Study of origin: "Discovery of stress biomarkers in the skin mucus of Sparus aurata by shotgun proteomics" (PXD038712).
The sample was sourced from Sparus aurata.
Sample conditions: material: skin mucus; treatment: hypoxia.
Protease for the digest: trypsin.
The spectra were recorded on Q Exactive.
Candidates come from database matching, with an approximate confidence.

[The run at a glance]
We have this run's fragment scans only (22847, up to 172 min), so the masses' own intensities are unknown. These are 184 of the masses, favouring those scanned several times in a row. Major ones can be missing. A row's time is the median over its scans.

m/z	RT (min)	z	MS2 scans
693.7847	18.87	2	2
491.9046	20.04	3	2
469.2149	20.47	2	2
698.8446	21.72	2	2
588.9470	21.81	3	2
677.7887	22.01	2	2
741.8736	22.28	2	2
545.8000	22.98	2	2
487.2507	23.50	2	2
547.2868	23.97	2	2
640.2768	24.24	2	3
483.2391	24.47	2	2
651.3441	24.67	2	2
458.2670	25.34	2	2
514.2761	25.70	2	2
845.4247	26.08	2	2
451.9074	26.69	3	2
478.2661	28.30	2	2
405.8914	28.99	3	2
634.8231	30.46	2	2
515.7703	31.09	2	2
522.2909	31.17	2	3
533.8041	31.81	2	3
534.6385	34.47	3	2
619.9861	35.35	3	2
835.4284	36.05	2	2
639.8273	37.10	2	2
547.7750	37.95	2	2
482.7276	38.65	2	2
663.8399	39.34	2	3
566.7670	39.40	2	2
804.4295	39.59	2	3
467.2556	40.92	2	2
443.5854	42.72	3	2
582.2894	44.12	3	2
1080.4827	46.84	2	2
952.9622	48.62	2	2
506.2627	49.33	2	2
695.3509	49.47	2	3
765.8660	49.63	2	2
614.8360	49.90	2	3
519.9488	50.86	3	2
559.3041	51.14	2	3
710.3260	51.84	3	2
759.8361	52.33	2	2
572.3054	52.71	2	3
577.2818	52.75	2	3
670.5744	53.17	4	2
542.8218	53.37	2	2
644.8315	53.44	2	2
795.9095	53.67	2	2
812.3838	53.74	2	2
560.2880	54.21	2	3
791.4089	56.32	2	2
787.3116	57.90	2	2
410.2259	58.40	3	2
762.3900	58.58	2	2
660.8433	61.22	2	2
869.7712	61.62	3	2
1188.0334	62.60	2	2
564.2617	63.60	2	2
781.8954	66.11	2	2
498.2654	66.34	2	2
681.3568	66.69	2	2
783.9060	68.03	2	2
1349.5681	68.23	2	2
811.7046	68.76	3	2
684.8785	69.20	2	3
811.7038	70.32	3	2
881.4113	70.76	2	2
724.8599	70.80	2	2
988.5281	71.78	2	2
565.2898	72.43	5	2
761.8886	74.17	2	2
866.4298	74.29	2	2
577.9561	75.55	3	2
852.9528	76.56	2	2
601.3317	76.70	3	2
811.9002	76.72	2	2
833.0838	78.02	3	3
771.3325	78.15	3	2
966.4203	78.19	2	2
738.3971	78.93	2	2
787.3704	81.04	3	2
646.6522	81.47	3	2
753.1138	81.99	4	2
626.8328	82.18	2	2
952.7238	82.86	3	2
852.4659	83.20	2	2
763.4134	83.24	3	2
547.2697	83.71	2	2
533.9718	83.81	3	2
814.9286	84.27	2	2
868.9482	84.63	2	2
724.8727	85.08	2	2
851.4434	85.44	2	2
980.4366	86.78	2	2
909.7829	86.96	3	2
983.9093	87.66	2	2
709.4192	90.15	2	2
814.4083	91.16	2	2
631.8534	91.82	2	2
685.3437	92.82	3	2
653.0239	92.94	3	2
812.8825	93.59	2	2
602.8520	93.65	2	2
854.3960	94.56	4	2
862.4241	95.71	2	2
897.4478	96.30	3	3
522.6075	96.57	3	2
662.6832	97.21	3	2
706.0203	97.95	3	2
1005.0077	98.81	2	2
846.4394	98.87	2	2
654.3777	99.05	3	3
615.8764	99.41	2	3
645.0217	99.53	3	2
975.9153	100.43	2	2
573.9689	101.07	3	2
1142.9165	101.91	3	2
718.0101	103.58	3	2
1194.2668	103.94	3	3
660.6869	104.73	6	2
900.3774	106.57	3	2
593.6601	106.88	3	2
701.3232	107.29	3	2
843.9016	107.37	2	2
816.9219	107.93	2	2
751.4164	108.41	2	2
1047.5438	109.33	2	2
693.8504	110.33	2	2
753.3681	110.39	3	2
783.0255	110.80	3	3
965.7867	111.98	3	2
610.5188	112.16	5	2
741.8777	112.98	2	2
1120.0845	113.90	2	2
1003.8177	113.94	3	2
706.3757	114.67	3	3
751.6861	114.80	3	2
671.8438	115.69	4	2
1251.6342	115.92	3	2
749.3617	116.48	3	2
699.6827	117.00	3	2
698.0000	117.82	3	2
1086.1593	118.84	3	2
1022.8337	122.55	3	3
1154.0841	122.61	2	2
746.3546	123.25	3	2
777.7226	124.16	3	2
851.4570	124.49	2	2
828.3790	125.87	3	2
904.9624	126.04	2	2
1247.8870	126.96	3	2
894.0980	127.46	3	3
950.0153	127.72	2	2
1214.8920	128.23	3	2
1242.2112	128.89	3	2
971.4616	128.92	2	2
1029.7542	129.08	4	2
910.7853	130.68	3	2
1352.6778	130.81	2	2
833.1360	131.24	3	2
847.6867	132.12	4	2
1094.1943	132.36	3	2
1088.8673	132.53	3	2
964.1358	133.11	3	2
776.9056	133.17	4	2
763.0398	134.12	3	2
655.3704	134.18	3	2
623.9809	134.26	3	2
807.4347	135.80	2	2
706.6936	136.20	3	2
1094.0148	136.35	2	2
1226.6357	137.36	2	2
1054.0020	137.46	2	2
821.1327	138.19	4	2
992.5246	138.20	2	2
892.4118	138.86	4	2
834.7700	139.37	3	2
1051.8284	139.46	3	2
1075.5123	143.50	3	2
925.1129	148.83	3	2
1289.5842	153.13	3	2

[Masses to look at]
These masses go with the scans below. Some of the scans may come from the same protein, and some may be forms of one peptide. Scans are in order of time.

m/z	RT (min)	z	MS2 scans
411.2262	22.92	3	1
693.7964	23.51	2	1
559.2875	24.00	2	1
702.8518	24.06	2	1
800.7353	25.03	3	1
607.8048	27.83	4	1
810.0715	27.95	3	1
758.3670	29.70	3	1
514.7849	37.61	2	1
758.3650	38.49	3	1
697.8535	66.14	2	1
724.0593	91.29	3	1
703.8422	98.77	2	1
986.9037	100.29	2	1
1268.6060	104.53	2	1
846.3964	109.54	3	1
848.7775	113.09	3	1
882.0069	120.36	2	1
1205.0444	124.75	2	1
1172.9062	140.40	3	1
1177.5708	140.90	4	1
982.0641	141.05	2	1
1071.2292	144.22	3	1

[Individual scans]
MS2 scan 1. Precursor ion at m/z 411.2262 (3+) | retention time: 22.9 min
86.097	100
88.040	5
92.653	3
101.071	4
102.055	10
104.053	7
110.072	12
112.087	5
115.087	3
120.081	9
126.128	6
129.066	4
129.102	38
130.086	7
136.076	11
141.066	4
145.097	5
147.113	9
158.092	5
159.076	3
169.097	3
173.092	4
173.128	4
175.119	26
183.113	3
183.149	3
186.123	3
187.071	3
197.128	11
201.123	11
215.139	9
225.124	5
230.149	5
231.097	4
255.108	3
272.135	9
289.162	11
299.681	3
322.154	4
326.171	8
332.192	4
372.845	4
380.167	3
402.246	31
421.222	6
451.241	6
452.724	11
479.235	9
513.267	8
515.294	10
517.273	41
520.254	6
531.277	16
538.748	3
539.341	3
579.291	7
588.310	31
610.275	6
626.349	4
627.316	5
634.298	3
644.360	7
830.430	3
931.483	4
Possible identities:
1. ATKTEIADLNR (99%)
From: Cytoskeletal type II keratin 8 (A0A1S6JYS2)
Labelled peaks:
86.097	100 "imm. L/I"
88.040	5 "imm. D"
92.653	3 "?"
101.071	4 "?"
102.055	10 "imm. E"
104.053	7 "?"
110.072	12 "?"
112.087	5 "imm. R-17"
115.087	3 "?"
120.081	9 "?"
126.128	6 "?"
129.066	4 "?"
129.102	38 "?"
130.086	7 "?"
136.076	11 "?"
141.066	4 "?"
145.097	5 "a2"
147.113	9 "?"
158.092	5 "y1-17"
159.076	3 "int AD-28"
169.097	3 "?"
173.092	4 "b2"
173.128	4 "?"
175.119	26 "y1"
183.113	3 "?"
183.149	3 "?"
186.123	3 "?"
187.071	3 "int AD"
197.128	11 "?"
201.123	11 "?"
215.139	9 "?"
225.124	5 "?"
230.149	5 "int TK"
231.097	4 "int TE"
255.108	3 "?"
272.135	9 "y2-17"
289.162	11 "y2"
299.681	3 "?"
322.154	4 "?"
326.171	8 "?"
332.192	4 "?"
372.845	4 "?"
380.167	3 "?"
402.246	31 "y3"
421.222	6 "?"
451.241	6 "?"
452.724	11 "?"
479.235	9 "?"
513.267	8 "b5-18"
515.294	10 "?"
517.273	41 "y4"
520.254	6 "?"
531.277	16 "b5"
538.748	3 "?"
539.341	3 "?"
579.291	7 "?"
588.310	31 "y5"
610.275	6 "?"
626.349	4 "b6-18"
627.316	5 "?"
634.298	3 "?"
644.360	7 "b6"
830.430	3 "b8"
931.483	4 "y8"

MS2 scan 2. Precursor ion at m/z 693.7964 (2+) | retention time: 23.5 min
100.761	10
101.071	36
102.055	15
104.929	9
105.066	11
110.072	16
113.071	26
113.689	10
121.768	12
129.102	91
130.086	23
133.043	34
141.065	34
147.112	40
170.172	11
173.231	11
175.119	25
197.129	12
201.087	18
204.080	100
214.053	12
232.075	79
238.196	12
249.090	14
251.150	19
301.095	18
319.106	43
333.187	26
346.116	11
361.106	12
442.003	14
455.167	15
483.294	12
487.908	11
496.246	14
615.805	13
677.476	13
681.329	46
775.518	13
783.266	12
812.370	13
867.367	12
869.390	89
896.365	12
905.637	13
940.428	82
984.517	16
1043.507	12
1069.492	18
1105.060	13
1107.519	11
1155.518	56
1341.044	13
Possible identities:
1. C[+57.0215]ASQAGMNAYGTR (99%)
From: Calponin (cnn2, A0A671UK19)
Labelled peaks:
100.761	10 "?"
101.071	36 "imm. Q"
102.055	15 "?"
104.929	9 "?"
105.066	11 "?"
110.072	16 "?"
113.071	26 "?"
113.689	10 "?"
121.768	12 "?"
129.102	91 "?"
130.086	23 "?"
133.043	34 "a1"
141.065	34 "?"
147.112	40 "?"
170.172	11 "?"
173.231	11 "?"
175.119	25 "y1"
197.129	12 "?"
201.087	18 "?"
204.080	100 "a2"
214.053	12 "?"
232.075	79 "b2"
238.196	12 "?"
249.090	14 "?"
251.150	19 "?"
301.095	18 "b3-18"
319.106	43 "b3"
333.187	26 "y3"
346.116	11 "?"
361.106	12 "?"
442.003	14 "?"
455.167	15 "?"
483.294	12 "?"
487.908	11 "?"
496.246	14 "y4"
615.805	13 "?"
677.476	13 "?"
681.329	46 "y6"
775.518	13 "?"
783.266	12 "?"
812.370	13 "y7"
867.367	12 "?"
869.390	89 "y8"
896.365	12 "?"
905.637	13 "?"
940.428	82 "y9"
984.517	16 "?"
1043.507	12 "?"
1069.492	18 "?"
1105.060	13 "?"
1107.519	11 "?"
1155.518	56 "y11"
1341.044	13 "?"

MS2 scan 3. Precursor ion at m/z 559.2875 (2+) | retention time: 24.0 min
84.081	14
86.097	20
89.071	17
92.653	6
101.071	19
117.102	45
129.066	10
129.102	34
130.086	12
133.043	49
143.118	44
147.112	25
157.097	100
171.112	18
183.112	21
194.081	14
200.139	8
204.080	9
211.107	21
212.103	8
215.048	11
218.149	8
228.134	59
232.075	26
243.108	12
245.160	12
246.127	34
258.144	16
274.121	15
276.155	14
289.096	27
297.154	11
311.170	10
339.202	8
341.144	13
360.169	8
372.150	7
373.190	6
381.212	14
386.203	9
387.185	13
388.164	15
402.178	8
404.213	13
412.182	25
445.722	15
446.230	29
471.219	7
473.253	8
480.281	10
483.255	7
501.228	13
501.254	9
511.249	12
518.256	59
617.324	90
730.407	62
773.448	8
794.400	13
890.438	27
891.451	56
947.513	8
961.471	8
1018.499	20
Possible identities:
1. VGAC[+57.0215]IVNQEK (99%)
From: Deoxycytidylate deaminase (LOC115581070, A0A671W2G8)
Labelled peaks:
84.081	14 "imm. K-17"
86.097	20 "imm. L/I"
89.071	17 "?"
92.653	6 "?"
101.071	19 "imm. Q"
117.102	45 "?"
129.066	10 "int GA"
129.102	34 "a2"
130.086	12 "y1-17"
133.043	49 "imm. C(cam)"
143.118	44 "?"
147.112	25 "y1"
157.097	100 "b2"
171.112	18 "?"
183.112	21 "?"
194.081	14 "?"
200.139	8 "a3"
204.080	9 "int AC[+57.0215]-28"
211.107	21 "?"
212.103	8 "?"
215.048	11 "?"
218.149	8 "?"
228.134	59 "b3"
232.075	26 "int AC[+57.0215]"
243.108	12 "int NQ"
245.160	12 "?"
246.127	34 "int C[+57.0215]I-28"
258.144	16 "y2-18"
274.121	15 "int C[+57.0215]I"
276.155	14 "y2"
289.096	27 "int GAC[+57.0215]"
297.154	11 "?"
311.170	10 "?"
339.202	8 "?"
341.144	13 "?"
360.169	8 "a4"
372.150	7 "int NQE"
373.190	6 "int C[+57.0215]IV"
381.212	14 "?"
386.203	9 "y3-18"
387.185	13 "y3-17"
388.164	15 "b4"
402.178	8 "int GAC[+57.0215]I"
404.213	13 "y3"
412.182	25 "?"
445.722	15 "y7^2"
446.230	29 "?"
471.219	7 "int VNQE"
473.253	8 "?"
480.281	10 "?"
483.255	7 "?"
501.228	13 "y4-17"
501.254	9 "?"
511.249	12 "?"
518.256	59 "y4"
617.324	90 "y5"
730.407	62 "y6"
773.448	8 "?"
794.400	13 "?"
890.438	27 "y7"
891.451	56 "?"
947.513	8 "?"
961.471	8 "y8"
1018.499	20 "y9"

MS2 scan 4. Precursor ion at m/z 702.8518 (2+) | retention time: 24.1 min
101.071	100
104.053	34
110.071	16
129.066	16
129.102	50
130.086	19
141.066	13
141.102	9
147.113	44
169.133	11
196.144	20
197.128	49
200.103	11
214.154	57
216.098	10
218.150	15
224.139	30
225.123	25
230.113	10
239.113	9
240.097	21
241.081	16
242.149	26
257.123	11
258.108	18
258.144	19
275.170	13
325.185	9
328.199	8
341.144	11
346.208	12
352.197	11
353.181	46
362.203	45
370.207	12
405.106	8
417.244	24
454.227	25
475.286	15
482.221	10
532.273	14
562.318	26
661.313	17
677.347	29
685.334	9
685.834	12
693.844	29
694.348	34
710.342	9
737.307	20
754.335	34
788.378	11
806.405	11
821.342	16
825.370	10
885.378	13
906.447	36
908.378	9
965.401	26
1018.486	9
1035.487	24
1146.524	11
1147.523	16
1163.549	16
Possible identities:
1. QLQETQDSLSQK (99%)
From: Golgin B1 (golgb1, A0A671VXN4)
Labelled peaks:
101.071	100 "a1"
104.053	34 "?"
110.071	16 "?"
129.066	16 "?"
129.102	50 "y1-18"
130.086	19 "y1-17"
141.066	13 "?"
141.102	9 "?"
147.113	44 "y1"
169.133	11 "?"
196.144	20 "?"
197.128	49 "?"
200.103	11 "?"
214.154	57 "a2"
216.098	10 "int SQ"
218.150	15 "?"
224.139	30 "b2-18"
225.123	25 "b2-17"
230.113	10 "int TQ"
239.113	9 "?"
240.097	21 "int QE-18"
241.081	16 "?"
242.149	26 "b2"
257.123	11 "?"
258.108	18 "int QE"
258.144	19 "y2-17"
275.170	13 "y2"
325.185	9 "?"
328.199	8 "?"
341.144	11 "?"
346.208	12 "?"
352.197	11 "b3-18"
353.181	46 "b3-17"
362.203	45 "y3"
370.207	12 "b3"
405.106	8 "?"
417.244	24 "?"
454.227	25 "?"
475.286	15 "y4"
482.221	10 "b4-17"
532.273	14 "?"
562.318	26 "y5"
661.313	17 "?"
677.347	29 "y6"
685.334	9 "?"
685.834	12 "?"
693.844	29 "p-18^2"
694.348	34 "p-18^2 M+1"
710.342	9 "b6-18"
737.307	20 "?"
754.335	34 "?"
788.378	11 "y7-17"
806.405	11 "?"
821.342	16 "?"
825.370	10 "b7-18"
885.378	13 "?"
906.447	36 "y8"
908.378	9 "?"
965.401	26 "?"
1018.486	9 "?"
1035.487	24 "y9"
1146.524	11 "y10-17"
1147.523	16 "?"
1163.549	16 "y10"

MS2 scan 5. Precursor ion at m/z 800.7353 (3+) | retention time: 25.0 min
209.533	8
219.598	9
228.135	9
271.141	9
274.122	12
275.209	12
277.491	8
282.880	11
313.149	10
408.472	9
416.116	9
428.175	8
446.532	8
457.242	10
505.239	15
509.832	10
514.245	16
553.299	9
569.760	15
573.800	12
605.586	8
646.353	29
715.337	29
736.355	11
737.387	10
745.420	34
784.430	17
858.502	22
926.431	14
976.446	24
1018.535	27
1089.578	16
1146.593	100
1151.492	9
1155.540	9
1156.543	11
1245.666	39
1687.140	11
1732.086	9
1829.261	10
Possible identities:
1. AAQNSKDPNTQVGAC[+57.0215]IVNQEKK (99%)
From: Deoxycytidylate deaminase (LOC115581070, A0A671W2G8)
Labelled peaks:
209.533	8 "?"
219.598	9 "?"
228.135	9 "int QV"
271.141	9 "b3"
274.122	12 "int C[+57.0215]I"
275.209	12 "y2"
277.491	8 "?"
282.880	11 "?"
313.149	10 "int PNT"
408.472	9 "?"
416.116	9 "?"
428.175	8 "int DPNT"
446.532	8 "?"
457.242	10 "?"
505.239	15 "b10-18^2"
509.832	10 "?"
514.245	16 "b10^2"
553.299	9 "?"
569.760	15 "b11-17^2"
573.800	12 "y10^2"
605.586	8 "?"
646.353	29 "y5"
715.337	29 "b7"
736.355	11 "?"
737.387	10 "?"
745.420	34 "y6"
784.430	17 "?"
858.502	22 "y7"
926.431	14 "b9"
976.446	24 "?"
1018.535	27 "y8"
1089.578	16 "y9"
1146.593	100 "y10"
1151.492	9 "?"
1155.540	9 "b11"
1156.543	11 "b11 M+1"
1245.666	39 "y11"
1687.140	11 "?"
1732.086	9 "?"
1829.261	10 "?"

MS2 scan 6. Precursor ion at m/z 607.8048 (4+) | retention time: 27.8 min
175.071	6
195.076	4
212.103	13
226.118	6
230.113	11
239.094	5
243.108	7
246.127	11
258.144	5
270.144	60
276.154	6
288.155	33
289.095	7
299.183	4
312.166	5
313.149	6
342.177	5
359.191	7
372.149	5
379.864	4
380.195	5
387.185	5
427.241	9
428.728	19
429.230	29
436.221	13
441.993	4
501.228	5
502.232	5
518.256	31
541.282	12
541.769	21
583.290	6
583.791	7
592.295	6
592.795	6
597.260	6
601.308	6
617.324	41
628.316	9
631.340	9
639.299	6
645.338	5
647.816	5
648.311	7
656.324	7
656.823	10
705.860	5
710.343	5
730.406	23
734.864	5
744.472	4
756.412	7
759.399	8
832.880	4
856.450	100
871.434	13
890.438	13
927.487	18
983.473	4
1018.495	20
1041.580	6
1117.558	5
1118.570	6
Relative to scan 3, this peptide measures about 1310.63 Da heavier. The peaks in common include that scan's y2, y4, y5, y6, y7 and y9.
Possible identities:
1. RAAQNSKDPNTQVGAC[+57.0215]IVNQEK (99%)
From: Deoxycytidylate deaminase (LOC115581070, A0A671W2G8)
Labelled peaks:
175.071	6 "?"
195.076	4 "?"
212.103	13 "?"
226.118	6 "?"
230.113	11 "?"
239.094	5 "?"
243.108	7 "?"
246.127	11 "?"
258.144	5 "y2-18"
270.144	60 "?"
276.154	6 "y2"
288.155	33 "?"
289.095	7 "int GAC[+57.0215]"
299.183	4 "b3"
312.166	5 "?"
313.149	6 "int PNT"
342.177	5 "int VNQ"
359.191	7 "?"
372.149	5 "int NQE"
379.864	4 "?"
380.195	5 "?"
387.185	5 "y3-17"
427.241	9 "b4"
428.728	19 "?"
429.230	29 "?"
436.221	13 "b8^2"
441.993	4 "?"
501.228	5 "y4-17"
502.232	5 "?"
518.256	31 "y4"
541.282	12 "b5"
541.769	21 "b10^2"
583.290	6 "b11-18^2"
583.791	7 "b11-18^2 M+1"
592.295	6 "b11^2"
592.795	6 "b11^2 M+1"
597.260	6 "?"
601.308	6 "?"
617.324	41 "y5"
628.316	9 "b6"
631.340	9 "?"
639.299	6 "?"
645.338	5 "?"
647.816	5 "b12-17^2"
648.311	7 "b12-17^2 M+1"
656.324	7 "b12^2"
656.823	10 "b12^2 M+1"
705.860	5 "b13^2"
710.343	5 "?"
730.406	23 "y6"
734.864	5 "?"
744.472	4 "?"
756.412	7 "b7"
759.399	8 "?"
832.880	4 "?"
856.450	100 "?"
871.434	13 "b8"
890.438	13 "y7"
927.487	18 "?"
983.473	4 "?"
1018.495	20 "y9"
1041.580	6 "?"
1117.558	5 "y10"
1118.570	6 "y10 M+1"
Probably mixed in: SSLAPQNEQLK (2+, m/z 607.82): 175.07 [b2] | 288.16 [b3] | 359.19 [b4] | 631.34 [y5] | 759.40 [y6] | 856.45 [y7] | 927.49 [y8]

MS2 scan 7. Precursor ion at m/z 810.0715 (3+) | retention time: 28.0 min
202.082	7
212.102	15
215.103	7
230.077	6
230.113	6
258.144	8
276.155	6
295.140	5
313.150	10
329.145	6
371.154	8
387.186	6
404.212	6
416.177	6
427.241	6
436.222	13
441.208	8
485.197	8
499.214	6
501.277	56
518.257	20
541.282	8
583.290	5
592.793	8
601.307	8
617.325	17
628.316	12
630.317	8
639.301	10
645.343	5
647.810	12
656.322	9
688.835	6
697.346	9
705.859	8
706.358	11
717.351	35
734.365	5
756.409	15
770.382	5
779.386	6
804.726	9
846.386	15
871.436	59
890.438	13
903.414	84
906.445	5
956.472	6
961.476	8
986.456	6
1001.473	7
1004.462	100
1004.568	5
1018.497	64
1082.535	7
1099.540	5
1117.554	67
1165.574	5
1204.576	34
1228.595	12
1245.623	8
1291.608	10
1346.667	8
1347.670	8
Same neutral mass as scan 6, at another charge and at about the same time. The peaks in common include that scan's b8^2, b12^2, b13^2, y2, y4, y5, y7 and y9.
Possible identities:
1. RAAQNSKDPNTQVGAC[+57.0215]IVNQEK (99%)
From: Deoxycytidylate deaminase (LOC115581070, A0A671W2G8)
Labelled peaks:
202.082	7 "int NS"
212.102	15 "int PN"
215.103	7 "?"
230.077	6 "?"
230.113	6 "int TQ"
258.144	8 "y2-18"
276.155	6 "y2"
295.140	5 "int PNT-18"
313.150	10 "int PNT"
329.145	6 "?"
371.154	8 "?"
387.186	6 "y3-17"
404.212	6 "y3"
416.177	6 "?"
427.241	6 "b4"
436.222	13 "b8^2"
441.208	8 "int PNTQ"
485.197	8 "?"
499.214	6 "?"
501.277	56 "?"
518.257	20 "y4"
541.282	8 "b5"
583.290	5 "b11-18^2"
592.793	8 "?"
601.307	8 "?"
617.325	17 "y5"
628.316	12 "b6"
630.317	8 "?"
639.301	10 "?"
645.343	5 "?"
647.810	12 "b12-17^2"
656.322	9 "b12^2"
688.835	6 "?"
697.346	9 "b13-17^2"
705.859	8 "b13^2"
706.358	11 "b13^2 M+1"
717.351	35 "?"
734.365	5 "b14^2"
756.409	15 "b7"
770.382	5 "y14-18^2"
779.386	6 "y14^2"
804.726	9 "?"
846.386	15 "?"
871.436	59 "b8"
890.438	13 "y7"
903.414	84 "?"
906.445	5 "b17^2"
956.472	6 "?"
961.476	8 "y8"
986.456	6 "?"
1001.473	7 "?"
1004.462	100 "?"
1004.568	5 "?"
1018.497	64 "y9"
1082.535	7 "b10"
1099.540	5 "?"
1117.554	67 "?"
1165.574	5 "b11-18"
1204.576	34 "?"
1228.595	12 "y11-17"
1245.623	8 "y11"
1291.608	10 "?"
1346.667	8 "y12"
1347.670	8 "y12 M+1"
Probably mixed in: VDNSSLTGESEPQTR (2+, m/z 810.38): 215.10 [b2] | 329.15 [b3] | 416.18 [b4] | 501.28 [y4] | 630.32 [y5] | 717.35 [y6] | 903.41 [y8] | 1004.46 [y9] | 1117.55 [y10] | 1204.58 [y11] | 1291.61 [y12]

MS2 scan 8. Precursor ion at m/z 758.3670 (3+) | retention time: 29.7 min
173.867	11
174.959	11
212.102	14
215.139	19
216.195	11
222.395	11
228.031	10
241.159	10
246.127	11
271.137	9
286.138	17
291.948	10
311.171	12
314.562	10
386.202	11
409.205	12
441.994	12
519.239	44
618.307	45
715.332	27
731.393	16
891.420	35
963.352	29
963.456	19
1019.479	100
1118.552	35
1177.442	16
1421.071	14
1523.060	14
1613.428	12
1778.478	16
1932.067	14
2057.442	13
Relative to scan 5, this peptide measures about 127.10 Da lighter. Recurring here: scan 5's b3 and b7. Moved by the same mass: scan 5's y5 to 519.24 (y4 here), y6 to 618.31 (y5 here), y7 to 731.39 (y6 here), y8 to 891.42 (y7 here), y10 to 1019.48 (y9 here).
Possible identities:
1. AAQNSKDPNTQVGAC[+57.0215]IVN[+0.9840]QEK (85%)
2. another sequence or form (15%)
From: Deoxycytidylate deaminase (LOC115581070, A0A671W2G8)
Labelled peaks:
173.867	11 "?"
174.959	11 "?"
212.102	14 "int PN"
215.139	19 "?"
216.195	11 "?"
222.395	11 "?"
228.031	10 "?"
241.159	10 "?"
246.127	11 "?"
271.137	9 "b3"
286.138	17 "?"
291.948	10 "?"
311.171	12 "?"
314.562	10 "?"
386.202	11 "y3-18"
409.205	12 "?"
441.994	12 "?"
519.239	44 "y4"
618.307	45 "y5"
715.332	27 "b7"
731.393	16 "y6"
891.420	35 "y7"
963.352	29 "?"
963.456	19 "?"
1019.479	100 "y9"
1118.552	35 "y10"
1177.442	16 "?"
1421.071	14 "?"
1523.060	14 "?"
1613.428	12 "?"
1778.478	16 "?"
1932.067	14 "?"
2057.442	13 "?"

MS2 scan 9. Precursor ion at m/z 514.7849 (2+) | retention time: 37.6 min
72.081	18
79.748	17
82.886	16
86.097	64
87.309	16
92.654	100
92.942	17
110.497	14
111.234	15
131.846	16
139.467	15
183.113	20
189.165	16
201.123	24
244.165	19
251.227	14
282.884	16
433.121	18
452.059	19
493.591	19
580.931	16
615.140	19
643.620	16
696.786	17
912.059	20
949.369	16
Possible identities:
1. LSEVSPATPK (60%)
2. another sequence or form (40%)
From: Centrosomal protein of 104 kDa (CEP104, A0A671TZR9), if the peptide is right
Labelled peaks:
72.081	18 "imm. V"
79.748	17 "?"
82.886	16 "?"
86.097	64 "imm. L/I"
87.309	16 "?"
92.654	100 "?"
92.942	17 "?"
110.497	14 "?"
111.234	15 "?"
131.846	16 "?"
139.467	15 "?"
183.113	20 "b2-18"
189.165	16 "?"
201.123	24 "b2"
244.165	19 "y2"
251.227	14 "?"
282.884	16 "?"
433.121	18 "?"
452.059	19 "?"
493.591	19 "?"
580.931	16 "?"
615.140	19 "?"
643.620	16 "?"
696.786	17 "?"
912.059	20 "?"
949.369	16 "?"

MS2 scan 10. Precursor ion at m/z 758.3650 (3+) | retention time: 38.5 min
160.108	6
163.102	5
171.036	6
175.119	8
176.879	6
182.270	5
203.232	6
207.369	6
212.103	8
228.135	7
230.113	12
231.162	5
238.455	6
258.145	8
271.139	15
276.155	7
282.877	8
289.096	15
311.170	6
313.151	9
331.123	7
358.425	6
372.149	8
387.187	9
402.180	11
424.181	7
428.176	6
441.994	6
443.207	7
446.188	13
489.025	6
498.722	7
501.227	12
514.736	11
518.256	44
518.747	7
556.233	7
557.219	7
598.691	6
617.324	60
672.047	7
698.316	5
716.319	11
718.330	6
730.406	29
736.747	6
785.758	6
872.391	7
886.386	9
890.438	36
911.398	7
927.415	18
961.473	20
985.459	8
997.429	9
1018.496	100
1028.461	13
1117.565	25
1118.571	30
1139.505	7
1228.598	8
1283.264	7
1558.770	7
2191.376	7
Compared with scan 6, the neutral mass is about 155.12 Da lighter. The peaks in common include scan 6's y2, y4, y5, y6, y7, y9 and y10. Moved by the same mass, divided by the ion's charge: scan 6's b8 to 716.32 (b7 here), b11^2 to 514.74 (b10^2 here).
Possible identities:
1. AAQN[+0.9840]SKDPNTQVGAC[+57.0215]IVNQEK (90%)
From: Deoxycytidylate deaminase (LOC115581070, A0A671W2G8)
Labelled peaks:
160.108	6 "?"
163.102	5 "?"
171.036	6 "?"
175.119	8 "?"
176.879	6 "?"
182.270	5 "?"
203.232	6 "?"
207.369	6 "?"
212.103	8 "int PN"
228.135	7 "int QV"
230.113	12 "int TQ"
231.162	5 "?"
238.455	6 "?"
258.145	8 "y2-18"
271.139	15 "b3"
276.155	7 "y2"
282.877	8 "?"
289.096	15 "int GAC[+57.0215]"
311.170	6 "?"
313.151	9 "int PNT"
331.123	7 "int QN[+0.9840]S"
358.425	6 "?"
372.149	8 "int NQE"
387.187	9 "y3-17"
402.180	11 "int GAC[+57.0215]I"
424.181	7 "?"
428.176	6 "int DPNT"
441.994	6 "?"
443.207	7 "?"
446.188	13 "int N[+0.9840]SKD"
489.025	6 "?"
498.722	7 "?"
501.227	12 "y4-17"
514.736	11 "b10^2"
518.256	44 "y4"
518.747	7 "?"
556.233	7 "?"
557.219	7 "?"
598.691	6 "?"
617.324	60 "y5"
672.047	7 "?"
698.316	5 "?"
716.319	11 "b7"
718.330	6 "?"
730.406	29 "y6"
736.747	6 "?"
785.758	6 "?"
872.391	7 "?"
886.386	9 "?"
890.438	36 "y7"
911.398	7 "?"
927.415	18 "b9"
961.473	20 "y8"
985.459	8 "?"
997.429	9 "?"
1018.496	100 "y9"
1028.461	13 "b10"
1117.565	25 "y10"
1118.571	30 "y10 M+1"
1139.505	7 "?"
1228.598	8 "y11-17"
1283.264	7 "?"
1558.770	7 "?"
2191.376	7 "?"

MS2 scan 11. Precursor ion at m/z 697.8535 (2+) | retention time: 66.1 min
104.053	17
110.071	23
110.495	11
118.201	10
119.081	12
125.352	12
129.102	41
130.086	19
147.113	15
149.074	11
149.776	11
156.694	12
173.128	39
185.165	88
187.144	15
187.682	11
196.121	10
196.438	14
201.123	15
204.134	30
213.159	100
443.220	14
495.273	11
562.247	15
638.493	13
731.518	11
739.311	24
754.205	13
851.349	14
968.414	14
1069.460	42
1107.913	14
Possible identities:
1. VLLTTQGTDMMGK (99%)
From: Cytoplasmic dynein 1 heavy chain 1 (DYNC1H1, A0A671V6I0)
Labelled peaks:
104.053	17 "imm. M"
110.071	23 "?"
110.495	11 "?"
118.201	10 "?"
119.081	12 "?"
125.352	12 "?"
129.102	41 "y1-18"
130.086	19 "y1-17"
147.113	15 "y1"
149.074	11 "?"
149.776	11 "?"
156.694	12 "?"
173.128	39 "?"
185.165	88 "a2"
187.144	15 "?"
187.682	11 "?"
196.121	10 "?"
196.438	14 "?"
201.123	15 "?"
204.134	30 "y2"
213.159	100 "b2"
443.220	14 "?"
495.273	11 "?"
562.247	15 "?"
638.493	13 "?"
731.518	11 "?"
739.311	24 "y7"
754.205	13 "?"
851.349	14 "?"
968.414	14 "y9"
1069.460	42 "y10"
1107.913	14 "?"

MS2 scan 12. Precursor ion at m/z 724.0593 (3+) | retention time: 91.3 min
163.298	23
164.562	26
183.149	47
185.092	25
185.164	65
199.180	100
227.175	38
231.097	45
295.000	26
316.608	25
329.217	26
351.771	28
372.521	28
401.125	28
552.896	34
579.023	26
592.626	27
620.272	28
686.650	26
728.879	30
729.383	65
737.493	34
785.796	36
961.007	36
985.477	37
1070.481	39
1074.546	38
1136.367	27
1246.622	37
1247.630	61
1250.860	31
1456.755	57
Possible identities:
1. ILTESGLPITAAENLDDAAKK (60%)
2. another sequence or form (40%)
From: Succinate--CoA ligase [GDP-forming] subunit beta, mitochondrial (SUCLG2, A0A671V0Y0), if the peptide is right
Labelled peaks:
163.298	23 "?"
164.562	26 "?"
183.149	47 "?"
185.092	25 "?"
185.164	65 "?"
199.180	100 "a2"
227.175	38 "b2"
231.097	45 "?"
295.000	26 "?"
316.608	25 "?"
329.217	26 "y3-17"
351.771	28 "?"
372.521	28 "?"
401.125	28 "?"
552.896	34 "?"
579.023	26 "?"
592.626	27 "?"
620.272	28 "?"
686.650	26 "?"
728.879	30 "y14^2"
729.383	65 "?"
737.493	34 "?"
785.796	36 "?"
961.007	36 "?"
985.477	37 "y9-18"
1070.481	39 "?"
1074.546	38 "y10"
1136.367	27 "?"
1246.622	37 "y12"
1247.630	61 "?"
1250.860	31 "?"
1456.755	57 "y14"

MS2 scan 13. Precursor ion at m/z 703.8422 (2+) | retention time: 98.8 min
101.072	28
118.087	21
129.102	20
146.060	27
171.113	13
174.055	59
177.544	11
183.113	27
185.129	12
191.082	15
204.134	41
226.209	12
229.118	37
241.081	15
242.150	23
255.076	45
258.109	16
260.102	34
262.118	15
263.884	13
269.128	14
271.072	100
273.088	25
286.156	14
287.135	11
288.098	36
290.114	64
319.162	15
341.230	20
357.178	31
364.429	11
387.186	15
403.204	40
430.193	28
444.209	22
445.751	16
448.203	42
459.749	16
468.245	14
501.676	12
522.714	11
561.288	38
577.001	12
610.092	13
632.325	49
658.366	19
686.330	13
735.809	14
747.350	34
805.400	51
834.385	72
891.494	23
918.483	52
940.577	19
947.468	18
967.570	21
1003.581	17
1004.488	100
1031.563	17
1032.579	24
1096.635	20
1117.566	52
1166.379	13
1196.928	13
Possible identities: none found

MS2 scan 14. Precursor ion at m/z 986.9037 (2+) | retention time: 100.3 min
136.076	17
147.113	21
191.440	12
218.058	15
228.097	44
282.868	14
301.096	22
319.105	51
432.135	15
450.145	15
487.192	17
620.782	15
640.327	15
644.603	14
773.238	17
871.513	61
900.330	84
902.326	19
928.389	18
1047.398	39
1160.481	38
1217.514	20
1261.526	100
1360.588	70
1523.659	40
Possible identities:
1. GC[+57.0215]TMYVTLFPC[+57.0215]NEC[+57.0215]AK with a sodium ion in place of a proton (+21.982 Da); the site is not settled (90%)
From: Deoxycytidylate deaminase (LOC115581070, A0A671W2G8)
Labelled peaks:
136.076	17 "imm. Y"
147.113	21 "y1"
191.440	12 "?"
218.058	15 "b2"
228.097	44 "?"
282.868	14 "?"
301.096	22 "b3-18"
319.105	51 "b3"
432.135	15 "b4-18"
450.145	15 "b4"
487.192	17 "?"
620.782	15 "?"
640.327	15 "?"
644.603	14 "?"
773.238	17 "?"
871.513	61 "?"
900.330	84 "y7"
902.326	19 "?"
928.389	18 "?"
1047.398	39 "y8"
1160.481	38 "y9"
1217.514	20 "?"
1261.526	100 "y10"
1360.588	70 "y11"
1523.659	40 "y12"

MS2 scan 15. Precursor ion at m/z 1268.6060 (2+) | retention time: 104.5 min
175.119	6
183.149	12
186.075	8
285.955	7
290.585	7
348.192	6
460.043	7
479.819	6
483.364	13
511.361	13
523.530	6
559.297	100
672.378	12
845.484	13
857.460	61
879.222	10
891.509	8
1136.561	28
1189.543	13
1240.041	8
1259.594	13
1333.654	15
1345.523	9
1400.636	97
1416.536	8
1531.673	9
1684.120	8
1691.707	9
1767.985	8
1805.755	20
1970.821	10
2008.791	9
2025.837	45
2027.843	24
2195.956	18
Possible identities:
1. KIVGIGYNC[+57.0215]MPNGC[+57.0215]DGQLPWTR (90%)
From: Deoxycytidylate deaminase (LOC115581070, A0A671W2G8)
Labelled peaks:
175.119	6 "y1"
183.149	12 "?"
186.075	8 "?"
285.955	7 "?"
290.585	7 "?"
348.192	6 "?"
460.043	7 "?"
479.819	6 "?"
483.364	13 "a5"
511.361	13 "b5"
523.530	6 "?"
559.297	100 "y4"
672.378	12 "y5"
845.484	13 "b8"
857.460	61 "y7"
879.222	10 "?"
891.509	8 "?"
1136.561	28 "b10"
1189.543	13 "y10"
1240.041	8 "?"
1259.594	13 "p-18^2"
1333.654	15 "?"
1345.523	9 "?"
1400.636	97 "y12"
1416.536	8 "?"
1531.673	9 "y13"
1684.120	8 "?"
1691.707	9 "y14"
1767.985	8 "?"
1805.755	20 "y15"
1970.821	10 "?"
2008.791	9 "y17-17"
2025.837	45 "y17"
2027.843	24 "?"
2195.956	18 "y19"

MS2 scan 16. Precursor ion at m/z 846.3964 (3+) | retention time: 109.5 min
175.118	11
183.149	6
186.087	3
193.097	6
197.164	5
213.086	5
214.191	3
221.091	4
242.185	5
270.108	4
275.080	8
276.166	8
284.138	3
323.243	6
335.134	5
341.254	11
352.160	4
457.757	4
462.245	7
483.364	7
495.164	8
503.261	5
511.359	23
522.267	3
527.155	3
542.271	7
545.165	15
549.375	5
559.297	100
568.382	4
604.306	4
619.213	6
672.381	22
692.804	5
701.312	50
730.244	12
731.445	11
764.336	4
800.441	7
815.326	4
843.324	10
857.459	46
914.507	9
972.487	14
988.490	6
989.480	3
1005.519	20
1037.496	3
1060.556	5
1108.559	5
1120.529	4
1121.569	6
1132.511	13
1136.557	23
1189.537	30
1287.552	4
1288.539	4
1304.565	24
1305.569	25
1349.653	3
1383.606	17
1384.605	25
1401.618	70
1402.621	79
Relative to scan 15, this peptide measures about 0.97 Da heavier. The peaks in common include scan 15's b5, b10, y1, y4, y5, y7 and y10. Shifted by that mass: that scan's y12 to 1401.62.
Possible identities:
1. KIVGIGYNC[+57.0215]MPN[+0.9840]GC[+57.0215]DGQLPWTR (99%)
From: Deoxycytidylate deaminase (LOC115581070, A0A671W2G8)
Labelled peaks:
175.118	11 "y1"
183.149	6 "?"
186.087	3 "int GQ"
193.097	6 "int GY-28"
197.164	5 "?"
213.086	5 "int PN[+0.9840]"
214.191	3 "a2"
221.091	4 "int GY"
242.185	5 "b2"
270.108	4 "int PN[+0.9840]G"
275.080	8 "int NC[+57.0215]"
276.166	8 "y2"
284.138	3 "int PW"
323.243	6 "b3-18"
335.134	5 "int GYN"
341.254	11 "b3"
352.160	4 "?"
457.757	4 "?"
462.245	7 "y3"
483.364	7 "a5"
495.164	8 "int GYNC[+57.0215]"
503.261	5 "b9^2"
511.359	23 "b5"
522.267	3 "?"
527.155	3 "?"
542.271	7 "y4-17"
545.165	15 "int PN[+0.9840]GC[+57.0215]D"
549.375	5 "?"
559.297	100 "y4"
568.382	4 "b6"
604.306	4 "?"
619.213	6 "?"
672.381	22 "y5"
692.804	5 "y12-17^2"
701.312	50 "y12^2"
730.244	12 "?"
731.445	11 "b7"
764.336	4 "?"
800.441	7 "y6"
815.326	4 "?"
843.324	10 "?"
857.459	46 "y7"
914.507	9 "?"
972.487	14 "y8"
988.490	6 "b9-17"
989.480	3 "?"
1005.519	20 "b9"
1037.496	3 "?"
1060.556	5 "?"
1108.559	5 "a10"
1120.529	4 "?"
1121.569	6 "?"
1132.511	13 "y9"
1136.557	23 "b10"
1189.537	30 "y10"
1287.552	4 "?"
1288.539	4 "?"
1304.565	24 "y11"
1305.569	25 "y11 M+1"
1349.653	3 "?"
1383.606	17 "y12-18"
1384.605	25 "y12-18 M+1"
1401.618	70 "y12"
1402.621	79 "y12 M+1"

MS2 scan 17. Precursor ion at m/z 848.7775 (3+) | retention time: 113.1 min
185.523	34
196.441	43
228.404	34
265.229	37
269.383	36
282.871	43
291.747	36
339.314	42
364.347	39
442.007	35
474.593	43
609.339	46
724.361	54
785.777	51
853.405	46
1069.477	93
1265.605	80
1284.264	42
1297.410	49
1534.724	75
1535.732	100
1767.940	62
Possible identities:
1. SGLPVDISKIPTAPVSEEDYSLAR (90%)
From: Coiled-coil and C2 domain-containing protein 1B (CC2D1A, A0A671TIV2)
Labelled peaks:
185.523	34 "?"
196.441	43 "?"
228.404	34 "?"
265.229	37 "?"
269.383	36 "?"
282.871	43 "?"
291.747	36 "?"
339.314	42 "?"
364.347	39 "?"
442.007	35 "?"
474.593	43 "?"
609.339	46 "y5"
724.361	54 "y6"
785.777	51 "?"
853.405	46 "y7"
1069.477	93 "y9"
1265.605	80 "y11"
1284.264	42 "?"
1297.410	49 "?"
1534.724	75 "y14"
1535.732	100 "y14 M+1"
1767.940	62 "?"

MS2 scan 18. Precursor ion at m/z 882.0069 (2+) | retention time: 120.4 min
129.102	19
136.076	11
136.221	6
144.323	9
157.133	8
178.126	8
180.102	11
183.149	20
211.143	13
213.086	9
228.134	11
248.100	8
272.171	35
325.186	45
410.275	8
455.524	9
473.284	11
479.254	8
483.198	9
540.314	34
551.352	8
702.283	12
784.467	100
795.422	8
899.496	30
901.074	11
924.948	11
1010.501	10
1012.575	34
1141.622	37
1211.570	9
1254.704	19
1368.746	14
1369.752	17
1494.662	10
Possible identities:
1. LAPLNLEIDPTIQAVR (90%)
From: Cytoskeletal type II keratin 8 (A0A1S6JYS2)
Labelled peaks:
129.102	19 "?"
136.076	11 "?"
136.221	6 "?"
144.323	9 "?"
157.133	8 "a2"
178.126	8 "?"
180.102	11 "?"
183.149	20 "int PL-28"
211.143	13 "int PL"
213.086	9 "int DP"
228.134	11 "int LN"
248.100	8 "?"
272.171	35 "?"
325.186	45 "int PLN"
410.275	8 "?"
455.524	9 "?"
473.284	11 "y4"
479.254	8 "?"
483.198	9 "?"
540.314	34 "?"
551.352	8 "?"
702.283	12 "?"
784.467	100 "y7"
795.422	8 "?"
899.496	30 "y8"
901.074	11 "?"
924.948	11 "?"
1010.501	10 "?"
1012.575	34 "y9"
1141.622	37 "y10"
1211.570	9 "?"
1254.704	19 "y11"
1368.746	14 "y12"
1369.752	17 "y12 M+1"
1494.662	10 "?"

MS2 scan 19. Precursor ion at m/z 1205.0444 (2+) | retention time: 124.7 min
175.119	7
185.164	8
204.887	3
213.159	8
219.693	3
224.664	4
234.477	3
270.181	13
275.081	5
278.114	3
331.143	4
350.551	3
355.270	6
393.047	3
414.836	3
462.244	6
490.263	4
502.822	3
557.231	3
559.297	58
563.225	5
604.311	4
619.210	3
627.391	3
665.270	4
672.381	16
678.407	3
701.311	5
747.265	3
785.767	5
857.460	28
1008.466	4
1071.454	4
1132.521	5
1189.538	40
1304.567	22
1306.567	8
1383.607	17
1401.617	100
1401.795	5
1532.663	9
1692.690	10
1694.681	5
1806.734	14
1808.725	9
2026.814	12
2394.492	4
Compared with scan 16, the neutral mass is about 128.09 Da lighter. Recurring here: scan 16's y4, y5, y7, y9, y10, y11, y12 and y12^2. Shifted by that mass: scan 16's b3 to 213.16 (b2 here), b10 to 1008.47 (b9 here).
Possible identities:
1. IVGIGYNC[+57.0215]MPN[+0.9840]GC[+57.0215]DGQLPWTR (99%)
From: Deoxycytidylate deaminase (LOC115581070, A0A671W2G8)
Labelled peaks:
175.119	7 "y1"
185.164	8 "a2"
204.887	3 "?"
213.159	8 "b2"
219.693	3 "?"
224.664	4 "?"
234.477	3 "?"
270.181	13 "b3"
275.081	5 "int NC[+57.0215]"
278.114	3 "int YN"
331.143	4 "?"
350.551	3 "?"
355.270	6 "?"
393.047	3 "?"
414.836	3 "?"
462.244	6 "y3"
490.263	4 "?"
502.822	3 "?"
557.231	3 "?"
559.297	58 "y4"
563.225	5 "?"
604.311	4 "?"
619.210	3 "?"
627.391	3 "?"
665.270	4 "?"
672.381	16 "y5"
678.407	3 "?"
701.311	5 "y12^2"
747.265	3 "?"
785.767	5 "?"
857.460	28 "y7"
1008.466	4 "b9"
1071.454	4 "?"
1132.521	5 "y9"
1189.538	40 "y10"
1304.567	22 "y11"
1306.567	8 "?"
1383.607	17 "y12-18"
1401.617	100 "y12"
1401.795	5 "?"
1532.663	9 "y13"
1692.690	10 "y14"
1694.681	5 "?"
1806.734	14 "y15"
1808.725	9 "?"
2026.814	12 "y17"
2394.492	4 "?"

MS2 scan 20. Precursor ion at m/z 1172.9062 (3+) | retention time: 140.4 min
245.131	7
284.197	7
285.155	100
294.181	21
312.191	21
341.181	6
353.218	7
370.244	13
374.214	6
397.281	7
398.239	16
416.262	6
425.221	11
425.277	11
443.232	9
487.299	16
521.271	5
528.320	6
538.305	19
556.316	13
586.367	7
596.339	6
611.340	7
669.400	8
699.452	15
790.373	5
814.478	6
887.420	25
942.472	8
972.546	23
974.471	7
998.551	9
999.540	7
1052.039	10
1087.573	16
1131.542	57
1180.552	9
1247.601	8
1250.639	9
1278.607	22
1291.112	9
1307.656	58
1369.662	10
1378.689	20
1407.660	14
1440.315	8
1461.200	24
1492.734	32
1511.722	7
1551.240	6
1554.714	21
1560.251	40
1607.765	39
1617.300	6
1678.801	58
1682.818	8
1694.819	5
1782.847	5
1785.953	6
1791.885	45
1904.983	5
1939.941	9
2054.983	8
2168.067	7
Possible identities:
1. GINLPTPSGVSPNDLDASVKFEFPFPSAEEAQR (90%)
From: Coiled-coil and C2 domain-containing protein 1B (CC2D1A, A0A671TIV2)
Labelled peaks:
245.131	7 "int FP"
284.197	7 "?"
285.155	100 "b3"
294.181	21 "int LPT-18"
312.191	21 "int LPT"
341.181	6 "int PSGV"
353.218	7 "?"
370.244	13 "a4"
374.214	6 "y3"
397.281	7 "?"
398.239	16 "b4"
416.262	6 "?"
425.221	11 "?"
425.277	11 "?"
443.232	9 "?"
487.299	16 "?"
521.271	5 "?"
528.320	6 "?"
538.305	19 "?"
556.316	13 "?"
586.367	7 "?"
596.339	6 "b6"
611.340	7 "?"
669.400	8 "?"
699.452	15 "?"
790.373	5 "y7"
814.478	6 "?"
887.420	25 "y8"
942.472	8 "?"
972.546	23 "?"
974.471	7 "?"
998.551	9 "?"
999.540	7 "?"
1052.039	10 "?"
1087.573	16 "?"
1131.542	57 "y10"
1180.552	9 "?"
1247.601	8 "y22^2"
1250.639	9 "?"
1278.607	22 "y11"
1291.112	9 "y23^2"
1307.656	58 "?"
1369.662	10 "?"
1378.689	20 "?"
1407.660	14 "y12"
1440.315	8 "?"
1461.200	24 "y27^2"
1492.734	32 "?"
1511.722	7 "y28^2"
1551.240	6 "y29-18^2"
1554.714	21 "y13"
1560.251	40 "y29^2"
1607.765	39 "?"
1617.300	6 "?"
1678.801	58 "?"
1682.818	8 "y14"
1694.819	5 "?"
1782.847	5 "?"
1785.953	6 "?"
1791.885	45 "?"
1904.983	5 "?"
1939.941	9 "y17"
2054.983	8 "y18"
2168.067	7 "y19"

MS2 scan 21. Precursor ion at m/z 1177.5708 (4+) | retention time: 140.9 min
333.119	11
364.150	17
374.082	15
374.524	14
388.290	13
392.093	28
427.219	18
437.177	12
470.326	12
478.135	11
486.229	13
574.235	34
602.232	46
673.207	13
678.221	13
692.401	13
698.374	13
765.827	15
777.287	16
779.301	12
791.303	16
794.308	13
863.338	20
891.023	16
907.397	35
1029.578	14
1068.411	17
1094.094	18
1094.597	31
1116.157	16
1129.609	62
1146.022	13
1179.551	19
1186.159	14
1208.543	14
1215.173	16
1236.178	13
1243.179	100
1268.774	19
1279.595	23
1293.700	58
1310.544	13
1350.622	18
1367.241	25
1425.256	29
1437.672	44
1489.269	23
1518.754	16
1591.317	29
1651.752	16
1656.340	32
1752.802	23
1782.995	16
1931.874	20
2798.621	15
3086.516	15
Possible identities: no peptide assigned

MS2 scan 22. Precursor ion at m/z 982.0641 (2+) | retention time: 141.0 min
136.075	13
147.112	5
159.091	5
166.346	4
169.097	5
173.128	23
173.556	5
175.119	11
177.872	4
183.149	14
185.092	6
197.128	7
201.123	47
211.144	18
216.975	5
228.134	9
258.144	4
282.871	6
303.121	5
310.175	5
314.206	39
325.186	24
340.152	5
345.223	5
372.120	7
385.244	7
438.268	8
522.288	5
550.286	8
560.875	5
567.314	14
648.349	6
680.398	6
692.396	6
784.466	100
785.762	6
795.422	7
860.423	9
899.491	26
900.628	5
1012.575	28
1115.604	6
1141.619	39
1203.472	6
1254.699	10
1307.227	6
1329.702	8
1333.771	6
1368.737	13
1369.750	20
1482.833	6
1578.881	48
Relative to scan 18, this peptide measures about 200.11 Da heavier. Recurring here: scan 18's y7, y8, y9, y10, y11 and y12.
Possible identities:
1. SLLAPLNLEIDPTIQAVR (99%)
From: Cytoskeletal type II keratin 8 (A0A1S6JYS2)
Labelled peaks:
136.075	13 "?"
147.112	5 "?"
159.091	5 "?"
166.346	4 "?"
169.097	5 "int AP"
173.128	23 "a2"
173.556	5 "?"
175.119	11 "y1"
177.872	4 "?"
183.149	14 "int PL-28"
185.092	6 "?"
197.128	7 "?"
201.123	47 "b2"
211.144	18 "int PL"
216.975	5 "?"
228.134	9 "int LN"
258.144	4 "?"
282.871	6 "?"
303.121	5 "?"
310.175	5 "?"
314.206	39 "b3"
325.186	24 "int PLN"
340.152	5 "?"
345.223	5 "y3"
372.120	7 "?"
385.244	7 "b4"
438.268	8 "int PLNL"
522.288	5 "?"
550.286	8 "?"
560.875	5 "?"
567.314	14 "int PLNLE"
648.349	6 "?"
680.398	6 "int PLNLEI"
692.396	6 "b7-17"
784.466	100 "y7"
785.762	6 "?"
795.422	7 "?"
860.423	9 "?"
899.491	26 "y8"
900.628	5 "?"
1012.575	28 "y9"
1115.604	6 "?"
1141.619	39 "y10"
1203.472	6 "?"
1254.699	10 "y11"
1307.227	6 "?"
1329.702	8 "?"
1333.771	6 "?"
1368.737	13 "y12"
1369.750	20 "y12 M+1"
1482.833	6 "?"
1578.881	48 "y14"

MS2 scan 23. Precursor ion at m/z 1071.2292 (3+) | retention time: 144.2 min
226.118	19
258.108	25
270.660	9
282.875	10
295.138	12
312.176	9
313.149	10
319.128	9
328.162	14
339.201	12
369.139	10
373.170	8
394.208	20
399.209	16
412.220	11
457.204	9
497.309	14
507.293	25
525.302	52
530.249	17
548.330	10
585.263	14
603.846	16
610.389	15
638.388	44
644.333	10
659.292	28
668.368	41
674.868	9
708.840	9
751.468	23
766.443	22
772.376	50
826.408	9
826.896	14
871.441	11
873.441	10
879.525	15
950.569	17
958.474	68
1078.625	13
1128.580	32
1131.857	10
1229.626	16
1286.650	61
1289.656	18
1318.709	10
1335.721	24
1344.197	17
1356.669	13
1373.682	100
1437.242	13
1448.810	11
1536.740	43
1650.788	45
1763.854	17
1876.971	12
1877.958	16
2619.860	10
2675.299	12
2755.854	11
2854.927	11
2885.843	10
Possible identities:
1. IPQSVLLQAQQELLNYSGTGISVLEMSHR (95%)
2. PIQSVLLQAQQELLNYSGTGISVLEMSHR (5%)
Two adjacent residues could be the other way round.
From: Phosphoserine aminotransferase (PSAT1, A0A671XPG8)
Labelled peaks (first sequence):
226.118	19 "int PQ"
258.108	25 "int QE"
270.660	9 "?"
282.875	10 "?"
295.138	12 "int PQS-18"
312.176	9 "y2"
313.149	10 "int PQS"
319.128	9 "?"
328.162	14 "int QAQ"
339.201	12 "b3"
369.139	10 "?"
373.170	8 "?"
394.208	20 "?"
399.209	16 "y3"
412.220	11 "int PQSV"
457.204	9 "int AQQE"
497.309	14 "a5"
507.293	25 "b5-18"
525.302	52 "b5"
530.249	17 "y4"
548.330	10 "?"
585.263	14 "?"
603.846	16 "?"
610.389	15 "a6"
638.388	44 "b6"
644.333	10 "?"
659.292	28 "y5"
668.368	41 "?"
674.868	9 "?"
708.840	9 "?"
751.468	23 "b7"
766.443	22 "?"
772.376	50 "y6"
826.408	9 "?"
826.896	14 "?"
871.441	11 "y7"
873.441	10 "y16-18^2"
879.525	15 "b8"
950.569	17 "b9"
958.474	68 "y8"
1078.625	13 "b10"
1128.580	32 "y10"
1131.857	10 "?"
1229.626	16 "y11"
1286.650	61 "y12"
1289.656	18 "?"
1318.709	10 "b12-17"
1335.721	24 "b12"
1344.197	17 "y24^2"
1356.669	13 "?"
1373.682	100 "y13"
1437.242	13 "y26^2"
1448.810	11 "b13"
1536.740	43 "y14"
1650.788	45 "y15"
1763.854	17 "y16"
1876.971	12 "y17"
1877.958	16 "?"
2619.860	10 "?"
2675.299	12 "?"
2755.854	11 "?"
2854.927	11 "?"
2885.843	10 "?"

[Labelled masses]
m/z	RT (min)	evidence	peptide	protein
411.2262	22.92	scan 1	ATKTEIADLNR	Cytoskeletal type II keratin 8 (A0A1S6JYS2)
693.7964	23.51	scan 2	C[+57.0215]ASQAGMNAYGTR	cnn2
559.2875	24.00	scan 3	VGAC[+57.0215]IVNQEK	Deoxycytidylate deaminase (A0A671W2G8)
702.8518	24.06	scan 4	QLQETQDSLSQK	golgb1
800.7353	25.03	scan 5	AAQNSKDPNTQVGAC[+57.0215]IVNQEKK	Deoxycytidylate deaminase (A0A671W2G8)
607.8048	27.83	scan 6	RAAQNSKDPNTQVGAC[+57.0215]IVNQEK	Deoxycytidylate deaminase (A0A671W2G8)
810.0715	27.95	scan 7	RAAQNSKDPNTQVGAC[+57.0215]IVNQEK	Deoxycytidylate deaminase (A0A671W2G8)
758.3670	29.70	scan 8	AAQNSKDPNTQVGAC[+57.0215]IVN[+0.9840]QEK	Deoxycytidylate deaminase (A0A671W2G8)
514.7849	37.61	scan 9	LSEVSPATPK (uncertain)	CEP104, if the peptide is right
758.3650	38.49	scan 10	AAQN[+0.9840]SKDPNTQVGAC[+57.0215]IVNQEK	Deoxycytidylate deaminase (A0A671W2G8)
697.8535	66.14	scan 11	VLLTTQGTDMMGK	DYNC1H1
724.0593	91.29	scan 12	ILTESGLPITAAENLDDAAKK (uncertain)	SUCLG2, if the peptide is right
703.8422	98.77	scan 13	unassigned	-
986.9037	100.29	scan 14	GC[+57.0215]TMYVTLFPC[+57.0215]NEC[+57.0215]AK, carrying a sodium ion in place of a proton (+21.982 Da) at an undetermined site	Deoxycytidylate deaminase (A0A671W2G8)
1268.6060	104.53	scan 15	KIVGIGYNC[+57.0215]MPNGC[+57.0215]DGQLPWTR	Deoxycytidylate deaminase (A0A671W2G8)
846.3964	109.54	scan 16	KIVGIGYNC[+57.0215]MPN[+0.9840]GC[+57.0215]DGQLPWTR	Deoxycytidylate deaminase (A0A671W2G8)
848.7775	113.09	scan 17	SGLPVDISKIPTAPVSEEDYSLAR	CC2D1A
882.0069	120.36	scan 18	LAPLNLEIDPTIQAVR	Cytoskeletal type II keratin 8 (A0A1S6JYS2)
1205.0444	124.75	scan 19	IVGIGYNC[+57.0215]MPN[+0.9840]GC[+57.0215]DGQLPWTR	Deoxycytidylate deaminase (A0A671W2G8)
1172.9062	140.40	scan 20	GINLPTPSGVSPNDLDASVKFEFPFPSAEEAQR	CC2D1A
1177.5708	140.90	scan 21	unassigned	-
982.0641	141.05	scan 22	SLLAPLNLEIDPTIQAVR	Cytoskeletal type II keratin 8 (A0A1S6JYS2)
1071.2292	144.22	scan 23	IPQSVLLQAQQELLNYSGTGISVLEMSHR	PSAT1

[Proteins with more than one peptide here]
- Scans 1, 18 and 22: 3 peptides of Cytoskeletal type II keratin 8 (A0A1S6JYS2). These scans cover residues 101-118 and 332-342 of its 540 residues.
- Scans 3, 5, 6, 7, 8, 10, 14, 15, 16 and 19: 7 peptides of Deoxycytidylate deaminase (LOC115581070, A0A671W2G8). These scans cover residues 10-53 and 84-99 of its 141 residues.
- Scans 17 and 20: 2 peptides of Coiled-coil and C2 domain-containing protein 1B (CC2D1A, A0A671TIV2). These scans cover residues 572-595 and 697-729 of its 995 residues.